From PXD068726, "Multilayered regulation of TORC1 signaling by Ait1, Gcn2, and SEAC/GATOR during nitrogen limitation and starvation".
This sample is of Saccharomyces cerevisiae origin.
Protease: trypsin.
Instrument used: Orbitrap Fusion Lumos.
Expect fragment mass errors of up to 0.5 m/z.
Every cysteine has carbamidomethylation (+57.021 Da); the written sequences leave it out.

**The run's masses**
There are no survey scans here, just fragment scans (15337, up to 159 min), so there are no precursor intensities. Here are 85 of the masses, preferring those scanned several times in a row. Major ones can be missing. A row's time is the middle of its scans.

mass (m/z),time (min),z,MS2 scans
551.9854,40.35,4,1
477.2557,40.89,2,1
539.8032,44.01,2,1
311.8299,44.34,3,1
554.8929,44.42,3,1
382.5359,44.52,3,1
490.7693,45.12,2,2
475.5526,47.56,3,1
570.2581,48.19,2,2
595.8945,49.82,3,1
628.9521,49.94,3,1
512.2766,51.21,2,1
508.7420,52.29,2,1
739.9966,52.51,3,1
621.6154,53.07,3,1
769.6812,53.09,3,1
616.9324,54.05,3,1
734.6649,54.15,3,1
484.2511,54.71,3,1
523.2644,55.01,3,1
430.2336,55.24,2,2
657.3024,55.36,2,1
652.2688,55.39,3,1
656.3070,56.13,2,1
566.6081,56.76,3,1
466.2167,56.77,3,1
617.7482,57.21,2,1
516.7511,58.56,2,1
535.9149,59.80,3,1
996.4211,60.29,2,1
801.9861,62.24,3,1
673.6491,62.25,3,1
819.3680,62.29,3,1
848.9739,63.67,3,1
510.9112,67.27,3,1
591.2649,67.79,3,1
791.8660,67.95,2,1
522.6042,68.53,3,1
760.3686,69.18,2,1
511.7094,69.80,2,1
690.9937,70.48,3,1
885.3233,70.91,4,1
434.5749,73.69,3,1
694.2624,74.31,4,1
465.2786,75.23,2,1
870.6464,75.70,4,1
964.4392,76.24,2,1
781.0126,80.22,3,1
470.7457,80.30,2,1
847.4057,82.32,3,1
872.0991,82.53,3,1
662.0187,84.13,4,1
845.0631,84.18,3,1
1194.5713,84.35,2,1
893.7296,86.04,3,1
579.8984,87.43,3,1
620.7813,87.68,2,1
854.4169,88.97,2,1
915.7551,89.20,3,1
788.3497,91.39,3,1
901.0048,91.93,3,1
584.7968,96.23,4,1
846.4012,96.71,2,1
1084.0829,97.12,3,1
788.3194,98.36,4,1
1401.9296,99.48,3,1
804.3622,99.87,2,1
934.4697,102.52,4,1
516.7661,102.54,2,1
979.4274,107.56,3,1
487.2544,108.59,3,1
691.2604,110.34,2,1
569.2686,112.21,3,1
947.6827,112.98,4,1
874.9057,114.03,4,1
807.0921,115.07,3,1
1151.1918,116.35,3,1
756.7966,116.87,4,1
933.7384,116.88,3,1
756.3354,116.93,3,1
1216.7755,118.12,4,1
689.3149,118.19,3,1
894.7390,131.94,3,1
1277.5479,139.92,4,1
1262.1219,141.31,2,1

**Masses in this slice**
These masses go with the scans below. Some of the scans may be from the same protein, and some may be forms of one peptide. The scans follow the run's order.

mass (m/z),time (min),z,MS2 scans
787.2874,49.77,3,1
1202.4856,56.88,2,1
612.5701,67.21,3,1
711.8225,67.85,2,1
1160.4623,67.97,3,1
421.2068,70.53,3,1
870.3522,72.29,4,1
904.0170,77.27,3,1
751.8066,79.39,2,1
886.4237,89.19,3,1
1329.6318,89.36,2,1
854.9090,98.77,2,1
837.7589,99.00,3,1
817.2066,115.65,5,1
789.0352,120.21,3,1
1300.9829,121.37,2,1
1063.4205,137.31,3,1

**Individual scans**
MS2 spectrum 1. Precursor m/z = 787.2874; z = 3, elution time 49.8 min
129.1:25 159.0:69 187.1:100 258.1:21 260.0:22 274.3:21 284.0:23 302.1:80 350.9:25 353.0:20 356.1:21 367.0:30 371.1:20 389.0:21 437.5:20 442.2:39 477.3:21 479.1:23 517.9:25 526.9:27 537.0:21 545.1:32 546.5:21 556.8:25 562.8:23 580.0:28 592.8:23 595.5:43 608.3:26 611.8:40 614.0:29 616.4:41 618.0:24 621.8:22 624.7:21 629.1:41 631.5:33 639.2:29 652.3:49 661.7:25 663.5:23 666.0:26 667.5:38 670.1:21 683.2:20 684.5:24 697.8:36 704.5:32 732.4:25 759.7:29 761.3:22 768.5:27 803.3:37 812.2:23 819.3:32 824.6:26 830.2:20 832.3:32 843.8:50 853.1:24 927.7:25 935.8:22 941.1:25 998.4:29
Marked peaks:
- 187.1: b2
- 302.1: b3
- 159.0: a2
- 442.2: b5-H3PO4
- 832.3: y7
- 545.1: y4
- 639.2: b6
- 732.4: y13++
- 592.8: b12++
- 284.0: y2 or b3-H2O
- 663.5: y18+++
Rank 1: DADAS(+79.97)VNSGDDGDNDSEANM(+15.99)HK
Conf.: speculative
Alternatives: DADASVNSGDDGDNDS(+79.97)EANM(+15.99)HK - speculative; DADASVNS(+79.97)GDDGDNDSEANM(+15.99)HK - speculative

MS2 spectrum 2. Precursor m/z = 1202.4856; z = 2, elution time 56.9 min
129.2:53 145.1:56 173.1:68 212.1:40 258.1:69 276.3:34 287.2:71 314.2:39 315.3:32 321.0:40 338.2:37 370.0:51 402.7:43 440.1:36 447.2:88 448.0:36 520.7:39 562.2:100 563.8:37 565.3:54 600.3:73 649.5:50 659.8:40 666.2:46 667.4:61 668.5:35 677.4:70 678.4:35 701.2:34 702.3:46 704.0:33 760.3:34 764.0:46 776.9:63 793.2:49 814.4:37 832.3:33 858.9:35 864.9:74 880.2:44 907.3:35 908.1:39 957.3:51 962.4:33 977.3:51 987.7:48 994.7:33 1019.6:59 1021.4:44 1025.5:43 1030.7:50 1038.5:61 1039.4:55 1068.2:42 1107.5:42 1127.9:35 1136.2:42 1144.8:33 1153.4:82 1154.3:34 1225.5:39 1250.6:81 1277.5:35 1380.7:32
Marked peaks:
- 562.2: y5
- 447.2: y4
- 600.3: b6
- 287.2: b3
- 677.4: y6
- 173.1: b2
- 1038.5: y9-H3PO4
- 145.1: a2
- 1021.4: b10-H2O
- 448.0: y4 iso1
- 678.4: y6 iso1
- 701.2: b7
- 760.3: y7-H3PO4
Rank 1: TANANQTHSNIDYDT(+79.97)DDGNEK picked at isotope +1
Conf.: good
Alternatives: none

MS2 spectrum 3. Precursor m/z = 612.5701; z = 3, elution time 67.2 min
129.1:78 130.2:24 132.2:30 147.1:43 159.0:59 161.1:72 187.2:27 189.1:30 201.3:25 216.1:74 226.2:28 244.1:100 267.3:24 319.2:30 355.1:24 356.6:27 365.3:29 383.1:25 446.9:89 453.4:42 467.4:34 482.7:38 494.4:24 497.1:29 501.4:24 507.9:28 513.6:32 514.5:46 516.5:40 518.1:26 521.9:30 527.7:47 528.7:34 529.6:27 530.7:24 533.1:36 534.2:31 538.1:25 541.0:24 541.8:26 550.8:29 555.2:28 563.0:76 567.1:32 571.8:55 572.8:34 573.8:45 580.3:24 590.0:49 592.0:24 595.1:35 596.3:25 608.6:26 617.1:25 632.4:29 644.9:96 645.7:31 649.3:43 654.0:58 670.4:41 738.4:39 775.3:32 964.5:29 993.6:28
Marked peaks:
- 129.1: y1-H2O
- 161.1: a2
- 159.0: W immonium
- 649.3: y6
- 147.1: y1
- 189.1: b2
- 319.2: y3
- 497.1: y9++
- 632.4: y6-NH3
- 993.6: y9
- 555.2: y10++
- 580.3: prec-H3PO4+++
Rank 1: GMGWES(+79.97)DSEQDSKGDK
Conf.: good
Alternatives: GMGWESDS(+79.97)EQDSKGDK - speculative

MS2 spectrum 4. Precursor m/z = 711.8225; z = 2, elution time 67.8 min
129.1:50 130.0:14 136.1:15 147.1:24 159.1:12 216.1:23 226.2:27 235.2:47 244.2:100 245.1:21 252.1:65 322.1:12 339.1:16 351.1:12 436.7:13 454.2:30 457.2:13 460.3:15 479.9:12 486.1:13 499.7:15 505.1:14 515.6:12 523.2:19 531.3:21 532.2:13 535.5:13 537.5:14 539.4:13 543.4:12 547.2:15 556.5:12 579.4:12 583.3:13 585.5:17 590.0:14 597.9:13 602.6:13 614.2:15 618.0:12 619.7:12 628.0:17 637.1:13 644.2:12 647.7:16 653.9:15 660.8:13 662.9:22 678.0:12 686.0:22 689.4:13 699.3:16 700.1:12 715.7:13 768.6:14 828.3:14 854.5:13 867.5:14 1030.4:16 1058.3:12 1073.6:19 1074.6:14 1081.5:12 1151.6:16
Marked peaks:
- 244.2: y2
- 252.1: b2
- 129.1: y1-H2O
- 235.2: b2-NH3
- 454.2: b4
- 147.1: y1
- 662.9: prec-H3PO4++
- 531.3: y5
- 523.2: b5-H3PO4
- 1073.6: y11-H3PO4
- 339.1: b3
- 590.0: b12-H3PO4++
- 1074.6: y11-H3PO4 iso1
- 689.4: y7
- 1081.5: b11-H3PO4
- 322.1: b3-NH3
Rank 1: NHSDS(+79.97)ISASSLPK
Conf.: fair
Alternatives: NHSDSIS(+79.97)ASSLPK - speculative

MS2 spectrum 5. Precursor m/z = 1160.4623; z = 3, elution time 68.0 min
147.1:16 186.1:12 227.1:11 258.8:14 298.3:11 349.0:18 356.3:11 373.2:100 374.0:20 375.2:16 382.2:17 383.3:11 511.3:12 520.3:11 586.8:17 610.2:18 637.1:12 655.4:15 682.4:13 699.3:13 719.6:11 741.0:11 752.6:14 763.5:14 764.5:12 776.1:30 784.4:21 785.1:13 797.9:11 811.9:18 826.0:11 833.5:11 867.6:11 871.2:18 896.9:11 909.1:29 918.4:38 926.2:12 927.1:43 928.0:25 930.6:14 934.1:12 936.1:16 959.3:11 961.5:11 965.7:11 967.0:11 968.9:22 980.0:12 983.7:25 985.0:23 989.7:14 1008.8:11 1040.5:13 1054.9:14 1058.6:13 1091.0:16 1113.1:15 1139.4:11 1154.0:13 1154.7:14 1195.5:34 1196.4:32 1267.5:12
Marked peaks:
- 373.2: y3
- 927.1: y17++
- 776.1: y21+++
- 784.4: y14++
- 374.0: y3 iso1
- 586.8: y10++
- 147.1: y1
- 1058.6: y9
- 699.3: b7-H3PO4
- 356.3: y3-NH3
Rank 1: ADDDVS(+79.97)NNDEEVEN(+0.98)GLDHGNSNDRNNADPEK
Conf.: speculative
Alternatives: ADDDVS(+79.97)NN(+0.98)DEEVENGLDHGNSNDRNNADPEK - speculative; ADDDVS(+79.97)N(+0.98)NDEEVENGLDHGNSNDRNNADPEK - speculative

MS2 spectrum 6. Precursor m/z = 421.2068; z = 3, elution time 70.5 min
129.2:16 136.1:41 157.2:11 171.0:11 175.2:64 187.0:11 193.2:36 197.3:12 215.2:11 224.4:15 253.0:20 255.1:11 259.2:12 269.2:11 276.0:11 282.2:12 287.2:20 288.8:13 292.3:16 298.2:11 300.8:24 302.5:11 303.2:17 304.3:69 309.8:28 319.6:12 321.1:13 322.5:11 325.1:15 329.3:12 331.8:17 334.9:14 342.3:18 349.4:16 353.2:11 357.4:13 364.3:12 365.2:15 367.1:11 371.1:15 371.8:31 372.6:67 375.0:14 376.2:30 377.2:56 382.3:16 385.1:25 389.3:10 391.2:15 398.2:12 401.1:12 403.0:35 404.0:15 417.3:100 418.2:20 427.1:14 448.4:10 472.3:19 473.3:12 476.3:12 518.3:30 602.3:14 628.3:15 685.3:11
Marked peaks:
- 417.3: y3
- 304.3: y2
- 372.6: b6++
- 175.2: y1
- 377.2: b3
- 136.1: Y immonium
- 193.2: a2
- 518.3: y4
- 418.2: y3 iso1
- 287.2: y2-NH3
- 476.3: b4
- 157.2: y1-H2O
Rank 1: GYRVS(+79.97)TTLER
Conf.: tentative
Alternatives: GYRVST(+79.97)TLER - speculative

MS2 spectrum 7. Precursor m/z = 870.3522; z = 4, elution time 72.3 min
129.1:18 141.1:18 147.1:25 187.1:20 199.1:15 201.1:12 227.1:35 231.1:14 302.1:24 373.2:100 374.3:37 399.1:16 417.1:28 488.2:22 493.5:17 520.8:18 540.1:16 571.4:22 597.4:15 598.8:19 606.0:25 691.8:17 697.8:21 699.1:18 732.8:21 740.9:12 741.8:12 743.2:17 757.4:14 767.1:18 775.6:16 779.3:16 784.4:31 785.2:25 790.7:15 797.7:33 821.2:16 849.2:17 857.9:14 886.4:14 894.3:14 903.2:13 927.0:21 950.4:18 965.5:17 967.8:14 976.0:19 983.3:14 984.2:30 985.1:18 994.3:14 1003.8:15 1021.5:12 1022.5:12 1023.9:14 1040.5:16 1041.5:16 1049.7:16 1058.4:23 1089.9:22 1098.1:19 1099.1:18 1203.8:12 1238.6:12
Marked peaks:
- 373.2: y3
- 784.4: y14++
- 984.2: y18++
- 417.1: b4
- 147.1: y1
- 302.1: b3
- 1058.4: y9
- 488.2: y4
- 927.0: y17++
- 187.1: b2
- 976.0: b18-H3PO4++
- 129.1: y1-H2O
- 1041.5: y9-NH3
- 779.3: b7-H2O
- 1040.5: y9-H2O
- 399.1: b4-H2O or b7++
- 894.3: b8-NH3
Rank 1: ADDDVS(+79.97)NNDEEVENGLDHGNSNDRNNADPEK
Conf.: good
Alternatives: none

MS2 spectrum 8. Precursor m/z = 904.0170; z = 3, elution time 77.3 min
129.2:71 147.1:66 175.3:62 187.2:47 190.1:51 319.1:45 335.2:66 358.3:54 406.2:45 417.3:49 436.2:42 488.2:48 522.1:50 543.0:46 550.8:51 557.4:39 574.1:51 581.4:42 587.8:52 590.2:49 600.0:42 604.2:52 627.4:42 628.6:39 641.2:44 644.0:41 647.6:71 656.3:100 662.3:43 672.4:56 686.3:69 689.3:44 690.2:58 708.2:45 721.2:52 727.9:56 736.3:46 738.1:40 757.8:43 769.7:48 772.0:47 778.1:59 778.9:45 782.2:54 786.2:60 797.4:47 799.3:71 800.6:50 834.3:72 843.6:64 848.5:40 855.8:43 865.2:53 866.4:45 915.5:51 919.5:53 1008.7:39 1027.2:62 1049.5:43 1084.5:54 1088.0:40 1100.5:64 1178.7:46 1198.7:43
Marked peaks:
- 799.3: y7
- 175.3: y1
- 1027.2: y9
- 1084.5: y10
- 417.3: b4
- 187.2: b2
- 662.3: y6
- 1198.7: y11
Rank 1: ADDDVS(+79.97)NNDEEVENGLDHGNSNDR
Conf.: good
Alternatives: none

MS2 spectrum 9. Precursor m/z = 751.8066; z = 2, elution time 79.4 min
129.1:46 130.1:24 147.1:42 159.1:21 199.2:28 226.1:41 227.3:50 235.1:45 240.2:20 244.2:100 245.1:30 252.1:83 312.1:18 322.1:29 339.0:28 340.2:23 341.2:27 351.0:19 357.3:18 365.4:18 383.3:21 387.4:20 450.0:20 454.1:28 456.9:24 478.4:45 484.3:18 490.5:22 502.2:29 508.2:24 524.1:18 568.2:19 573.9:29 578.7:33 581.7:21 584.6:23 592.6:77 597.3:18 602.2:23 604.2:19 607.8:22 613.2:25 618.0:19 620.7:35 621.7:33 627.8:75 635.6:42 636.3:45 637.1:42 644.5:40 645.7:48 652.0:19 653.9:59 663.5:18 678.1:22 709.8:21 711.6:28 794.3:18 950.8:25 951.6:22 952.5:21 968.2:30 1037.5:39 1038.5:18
Marked peaks:
- 244.2: y2
- 252.1: b2
- 129.1: y1-H2O
- 235.1: b2-NH3
- 636.3: b6-H2O
- 147.1: y1
- 226.1: y2-H2O
- 322.1: b3-NH3
- 454.1: b4
- 339.0: b3
- 524.1: b5-NH3 or y4
- 357.3: y3
- 794.3: b8-H3PO4
Rank 1: NHSDSIS(+79.97)ASS(+79.97)LPK
Conf.: tentative
Alternatives: NHSDSIS(+79.97)AS(+79.97)SLPK - tentative

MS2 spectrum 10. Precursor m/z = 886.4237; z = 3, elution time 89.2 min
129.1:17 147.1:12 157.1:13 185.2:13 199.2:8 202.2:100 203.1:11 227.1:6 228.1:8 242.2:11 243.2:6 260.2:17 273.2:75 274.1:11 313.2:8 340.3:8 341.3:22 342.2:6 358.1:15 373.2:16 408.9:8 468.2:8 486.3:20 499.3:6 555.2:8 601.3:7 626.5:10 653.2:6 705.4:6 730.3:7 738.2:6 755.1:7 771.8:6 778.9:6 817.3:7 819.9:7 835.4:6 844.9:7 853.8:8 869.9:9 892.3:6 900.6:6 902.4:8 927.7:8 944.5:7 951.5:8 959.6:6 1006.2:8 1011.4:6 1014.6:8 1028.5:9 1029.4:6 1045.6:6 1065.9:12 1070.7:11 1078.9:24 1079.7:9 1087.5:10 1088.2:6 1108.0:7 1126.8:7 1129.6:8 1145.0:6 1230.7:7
Marked peaks:
- 202.2: b2
- 273.2: b3
- 486.3: y4 or a6
- 129.1: y1-H2O
- 260.2: y2
- 373.2: y3
- 147.1: y1
- 242.2: y2-H2O
- 1087.5: y20-H3PO4++
- 1028.5: y9-H3PO4
- 1129.6: y10-H3PO4
- 844.9: y15-H3PO4++
- 1108.0: y19++
- 730.3: y6
- 1230.7: y11-H3PO4
- 1029.4: y9-H3PO4 iso1
Rank 1: SNAIGAQTQSNKETTS(+79.97)DNEDLLIK
Conf.: tentative
Alternatives: SNAIGAQTQSNKETT(+79.97)SDNEDLLIK - speculative; SNAIGAQT(+79.97)QSNKETTSDNEDLLIK - speculative; SNAIGAQTQSNKET(+79.97)TSDNEDLLIK - speculative

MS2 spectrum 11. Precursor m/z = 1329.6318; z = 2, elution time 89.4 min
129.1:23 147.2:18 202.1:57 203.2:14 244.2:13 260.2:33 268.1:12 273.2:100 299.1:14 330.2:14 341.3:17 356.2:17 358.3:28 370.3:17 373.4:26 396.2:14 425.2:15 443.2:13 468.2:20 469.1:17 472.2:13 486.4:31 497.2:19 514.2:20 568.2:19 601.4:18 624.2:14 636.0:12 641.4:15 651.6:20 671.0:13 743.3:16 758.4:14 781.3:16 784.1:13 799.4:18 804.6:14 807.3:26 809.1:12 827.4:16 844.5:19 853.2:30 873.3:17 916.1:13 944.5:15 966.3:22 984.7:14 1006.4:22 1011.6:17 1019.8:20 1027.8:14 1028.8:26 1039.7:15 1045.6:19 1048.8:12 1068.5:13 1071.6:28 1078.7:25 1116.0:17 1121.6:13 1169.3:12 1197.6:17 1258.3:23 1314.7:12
Marked peaks:
- 273.2: b3
- 202.1: b2
- 260.2: y2
- 486.4: y4
- 358.3: a4
- 373.4: y3
- 129.1: y1-H2O
- 514.2: b6
- 844.5: y7
- 601.4: y5
- 147.2: y1
- 743.3: b8
- 425.2: b5-H2O
- 443.2: b5
Rank 1: SNAIGAQTQSNKETTS(+79.97)DNEDLLIK picked at isotope +1
Conf.: speculative
Alternatives: SNAIGAQTQSNKET(+79.97)TSDNEDLLIK picked at isotope +1 - speculative; SNAIGAQTQSNKETT(+79.97)SDNEDLLIK picked at isotope +1 - speculative; SNAIGAQTQS(+79.97)NKETTSDNEDLLIK picked at isotope +1 - speculative

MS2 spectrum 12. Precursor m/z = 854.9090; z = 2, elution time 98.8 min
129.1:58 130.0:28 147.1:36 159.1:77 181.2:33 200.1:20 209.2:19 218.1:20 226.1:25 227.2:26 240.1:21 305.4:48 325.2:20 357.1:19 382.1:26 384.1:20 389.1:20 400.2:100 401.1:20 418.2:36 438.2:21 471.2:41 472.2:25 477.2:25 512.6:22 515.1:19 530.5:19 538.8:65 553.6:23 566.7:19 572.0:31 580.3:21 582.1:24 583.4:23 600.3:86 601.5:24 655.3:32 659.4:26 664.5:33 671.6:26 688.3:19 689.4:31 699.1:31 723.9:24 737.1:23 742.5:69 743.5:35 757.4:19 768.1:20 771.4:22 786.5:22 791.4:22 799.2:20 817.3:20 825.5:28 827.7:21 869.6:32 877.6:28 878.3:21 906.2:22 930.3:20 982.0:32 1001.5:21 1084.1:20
Marked peaks: none made
Rank 1: unassigned

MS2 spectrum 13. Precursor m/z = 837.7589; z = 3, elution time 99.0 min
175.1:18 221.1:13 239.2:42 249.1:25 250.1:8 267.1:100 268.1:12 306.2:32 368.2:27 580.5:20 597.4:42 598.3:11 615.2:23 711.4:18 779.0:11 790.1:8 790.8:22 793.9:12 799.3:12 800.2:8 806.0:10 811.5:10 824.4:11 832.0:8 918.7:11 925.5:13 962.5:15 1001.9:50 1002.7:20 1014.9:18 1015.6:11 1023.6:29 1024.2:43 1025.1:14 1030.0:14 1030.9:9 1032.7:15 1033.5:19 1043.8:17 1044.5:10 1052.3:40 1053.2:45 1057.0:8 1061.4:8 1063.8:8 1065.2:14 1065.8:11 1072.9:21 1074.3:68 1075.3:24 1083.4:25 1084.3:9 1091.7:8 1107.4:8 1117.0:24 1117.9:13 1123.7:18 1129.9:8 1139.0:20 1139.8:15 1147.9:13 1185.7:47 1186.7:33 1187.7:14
Marked peaks:
- 267.1: b2
- 1074.3: y19-H3PO4++
- 1185.7: y10
- 1024.2: y17++
- 239.2: a2
- 597.4: y5
- 1186.7: y10 iso1
- 368.2: b3
- 249.1: b2-H2O
- 1072.9: y18++
- 580.5: b10++
- 175.1: y1
- 711.4: y6
- 925.5: y8
- 793.9: b13++
- 824.4: y7
- 598.3: y5 iso1
- 918.7: y16-H3PO4++
- 832.0: prec-H2O+++
- 1063.8: y18-H2O++
Rank 1: HETPLNIRPTS(+79.97)PYTLNPPVER
Conf.: good
Alternatives: HETPLNIRPT(+79.97)SPYTLNPPVER - speculative

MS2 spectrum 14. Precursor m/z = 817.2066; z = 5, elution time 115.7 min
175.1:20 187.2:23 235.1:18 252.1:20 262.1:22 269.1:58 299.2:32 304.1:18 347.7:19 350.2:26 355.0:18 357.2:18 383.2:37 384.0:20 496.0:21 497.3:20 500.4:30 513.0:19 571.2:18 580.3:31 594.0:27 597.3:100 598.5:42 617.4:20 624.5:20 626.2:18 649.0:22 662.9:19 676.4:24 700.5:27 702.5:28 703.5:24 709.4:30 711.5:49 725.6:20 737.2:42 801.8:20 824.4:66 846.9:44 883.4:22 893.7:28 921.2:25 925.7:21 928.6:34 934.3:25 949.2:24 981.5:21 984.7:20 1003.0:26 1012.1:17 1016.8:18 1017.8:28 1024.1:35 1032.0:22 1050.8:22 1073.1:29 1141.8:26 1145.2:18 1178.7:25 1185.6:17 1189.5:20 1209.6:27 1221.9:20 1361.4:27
Relative to scan 13, this peptide measures about 1570.74 Da heavier. The peaks in common include scan 13's y1, y5, y6, y7, y8, y10 and y17++.
Marked peaks:
- 597.3: y5
- 824.4: y7
- 269.1: b2
- 711.5: y6
- 737.2: b6
- 383.2: b3
- 1024.1: y17++
- 299.2: y5++
- 580.3: y5-NH3
- 500.4: y4
- 709.4: a6 or y18-H2O+++
- 921.2: b15-H3PO4++
- 1178.7: y20-H3PO4++ or a10
- 925.7: y8
- 624.5: b5
- 175.1: y1
- 304.1: y2
- 1185.6: y10
Rank 1: MHNIQLVQEIERHET(+79.97)PLNIRPTS(+79.97)PYTLNPPVER
Conf.: fair
Alternatives: MHNIQLVQEIERHET(+79.97)PLNIRPT(+79.97)SPYTLNPPVER - speculative; MHNIQLVQEIERHETPLNIRPT(+79.97)S(+79.97)PYTLNPPVER - speculative

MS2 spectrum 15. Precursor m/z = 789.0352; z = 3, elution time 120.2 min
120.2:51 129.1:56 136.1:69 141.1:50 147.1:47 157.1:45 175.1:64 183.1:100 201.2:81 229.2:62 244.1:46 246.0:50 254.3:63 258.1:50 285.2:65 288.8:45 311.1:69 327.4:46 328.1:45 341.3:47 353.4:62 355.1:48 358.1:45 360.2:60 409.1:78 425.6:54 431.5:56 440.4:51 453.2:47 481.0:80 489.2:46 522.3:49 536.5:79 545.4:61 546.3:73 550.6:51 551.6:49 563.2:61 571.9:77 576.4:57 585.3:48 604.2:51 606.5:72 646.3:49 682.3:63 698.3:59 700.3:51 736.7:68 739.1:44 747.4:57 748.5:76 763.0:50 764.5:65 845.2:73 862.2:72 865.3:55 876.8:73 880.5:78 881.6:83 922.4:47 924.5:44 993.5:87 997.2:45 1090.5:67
Marked peaks:
- 993.5: y8
- 481.0: b7++
- 880.5: y7
- 1090.5: y9
- 285.2: b2
- 747.4: b6-H3PO4
- 129.1: a1 or y1-H2O
- 865.3: b14++
- 120.2: F immonium
- 522.3: y4
- 922.4: b15++
- 147.1: y1
Rank 1: RKS(+79.97)S(+79.97)IIDIDSPLEDNEFVK
Conf.: good
Alternatives: none

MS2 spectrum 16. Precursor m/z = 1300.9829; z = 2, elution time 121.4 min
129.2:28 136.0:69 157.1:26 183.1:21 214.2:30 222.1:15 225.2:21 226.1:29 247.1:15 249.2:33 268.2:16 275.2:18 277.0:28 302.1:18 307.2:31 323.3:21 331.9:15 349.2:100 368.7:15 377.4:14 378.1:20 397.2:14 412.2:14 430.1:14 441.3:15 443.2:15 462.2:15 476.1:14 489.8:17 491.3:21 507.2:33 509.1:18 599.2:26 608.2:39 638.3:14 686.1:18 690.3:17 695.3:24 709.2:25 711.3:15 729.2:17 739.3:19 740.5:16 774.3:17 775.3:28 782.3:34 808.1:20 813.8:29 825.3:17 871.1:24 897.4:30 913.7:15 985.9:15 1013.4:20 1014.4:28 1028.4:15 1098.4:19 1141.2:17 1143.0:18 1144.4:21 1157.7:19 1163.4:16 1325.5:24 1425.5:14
Marked peaks:
- 349.2: a4
- 136.0: Y immonium
- 608.2: y5
- 782.3: y7
- 507.2: y4
- 307.2: y2
- 897.4: y8
- 214.2: b3
- 129.2: a2 or y1-H2O
- 157.1: b2
- 1325.5: y12-H3PO4
- 695.3: y6
- 378.1: y3
Rank 1: GVGYIYES(+79.97)EVS(+79.97)DDEDSSTEACK picked at isotope +1
Conf.: tentative
Alternatives: GVGYIY(+79.97)ESEVS(+79.97)DDEDSSTEACK picked at isotope +1 - speculative; GVGYIY(+79.97)ES(+79.97)EVSDDEDSSTEACK picked at isotope +1 - speculative

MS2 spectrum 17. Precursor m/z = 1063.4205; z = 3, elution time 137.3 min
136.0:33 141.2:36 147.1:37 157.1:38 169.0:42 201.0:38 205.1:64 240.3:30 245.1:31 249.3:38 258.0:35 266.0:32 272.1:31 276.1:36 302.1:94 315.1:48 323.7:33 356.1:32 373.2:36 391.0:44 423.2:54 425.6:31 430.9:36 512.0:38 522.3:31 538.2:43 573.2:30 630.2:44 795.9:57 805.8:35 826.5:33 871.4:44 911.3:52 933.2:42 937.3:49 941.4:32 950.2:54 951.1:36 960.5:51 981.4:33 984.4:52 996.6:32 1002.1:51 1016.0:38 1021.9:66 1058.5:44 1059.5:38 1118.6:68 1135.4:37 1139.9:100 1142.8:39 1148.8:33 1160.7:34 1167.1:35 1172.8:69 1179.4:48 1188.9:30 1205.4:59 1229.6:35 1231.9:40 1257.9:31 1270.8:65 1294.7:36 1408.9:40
Marked peaks:
- 302.1: b3-H3PO4
- 1205.4: y19++
- 423.2: y3
- 911.3: y7
- 1058.5: y8
- 538.2: y4
- 147.1: y1
- 276.1: y2
- 1148.8: y18++
- 136.0: Y immonium
Rank 1: T(+79.97)MSVNS(+79.97)IYTDREEIDSEFEDEDFEK
Conf.: speculative
Alternatives: T(+79.97)MS(+79.97)VNSIYTDREEIDSEFEDEDFEK - speculative; TMS(+79.97)VNS(+79.97)IYTDREEIDSEFEDEDFEK - speculative; TMSVNSIYT(+79.97)DREEIDS(+79.97)EFEDEDFEK - speculative

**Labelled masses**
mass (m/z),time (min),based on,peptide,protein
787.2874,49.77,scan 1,DADAS(+79.97)VNSGDDGDNDSEANM(+15.99)HK (site uncertain),HAL5
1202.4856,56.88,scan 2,TANANQTHSNIDYDT(+79.97)DDGNEK picked at isotope +1,BUD22
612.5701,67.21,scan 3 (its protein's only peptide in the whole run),GMGWES(+79.97)DSEQDSKGDK (site uncertain),SPP2 (rests on one peptide)
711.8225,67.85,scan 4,NHSDS(+79.97)ISASSLPK (site uncertain),HAL5
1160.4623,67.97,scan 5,ADDDVS(+79.97)NNDEEVEN(+0.98)GLDHGNSNDRNNADPEK (only a guess),"TOM1, if the peptide is right"
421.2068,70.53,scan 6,GYRVS(+79.97)TTLER (site uncertain),DNF2
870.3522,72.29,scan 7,ADDDVS(+79.97)NNDEEVENGLDHGNSNDRNNADPEK,TOM1
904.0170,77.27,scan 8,ADDDVS(+79.97)NNDEEVENGLDHGNSNDR,TOM1
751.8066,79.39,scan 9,NHSDSIS(+79.97)ASS(+79.97)LPK (site uncertain),HAL5
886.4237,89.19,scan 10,SNAIGAQTQSNKETTS(+79.97)DNEDLLIK (site uncertain),BUD22
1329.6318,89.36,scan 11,SNAIGAQTQSNKETTS(+79.97)DNEDLLIK picked at isotope +1 (site uncertain),BUD22
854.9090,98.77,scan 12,not assigned,-
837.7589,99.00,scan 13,HETPLNIRPTS(+79.97)PYTLNPPVER (site uncertain),FOL2
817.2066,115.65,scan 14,MHNIQLVQEIERHET(+79.97)PLNIRPTS(+79.97)PYTLNPPVER (site uncertain),FOL2
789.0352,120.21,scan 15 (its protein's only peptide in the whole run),RKS(+79.97)S(+79.97)IIDIDSPLEDNEFVK,RGP1 (rests on one peptide)
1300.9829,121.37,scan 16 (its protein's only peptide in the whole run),GVGYIYES(+79.97)EVS(+79.97)DDEDSSTEACK picked at isotope +1 (site uncertain),GCD6 (rests on one peptide)
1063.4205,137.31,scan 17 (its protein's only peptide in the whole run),T(+79.97)MSVNS(+79.97)IYTDREEIDSEFEDEDFEK (only a guess),"GCD6, if the peptide is right (rests on one peptide)"

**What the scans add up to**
- Scans 1, 4 and 9: 2 peptides of Serine/threonine-protein kinase HAL5 (HAL5, P38970). These scans cover residues 271-283 and 329-350 of its 855 residues.
- Scans 2, 10 and 11: 2 peptides of Bud site selection protein 22 (BUD22, Q04347). These scans cover residues 243-263 and 270-293 of its 519 residues.
- Scans 7 and 8: 2 peptides of E3 ubiquitin-protein ligase TOM1 (TOM1, Q03280). These scans cover residues 2413-2443 of its 3268 residues. Scan 5 may belong here too.
- Scans 13 and 14: 2 peptides of GTP cyclohydrolase 1 (FOL2, P51601). These scans cover residues 1-33 of its 243 residues.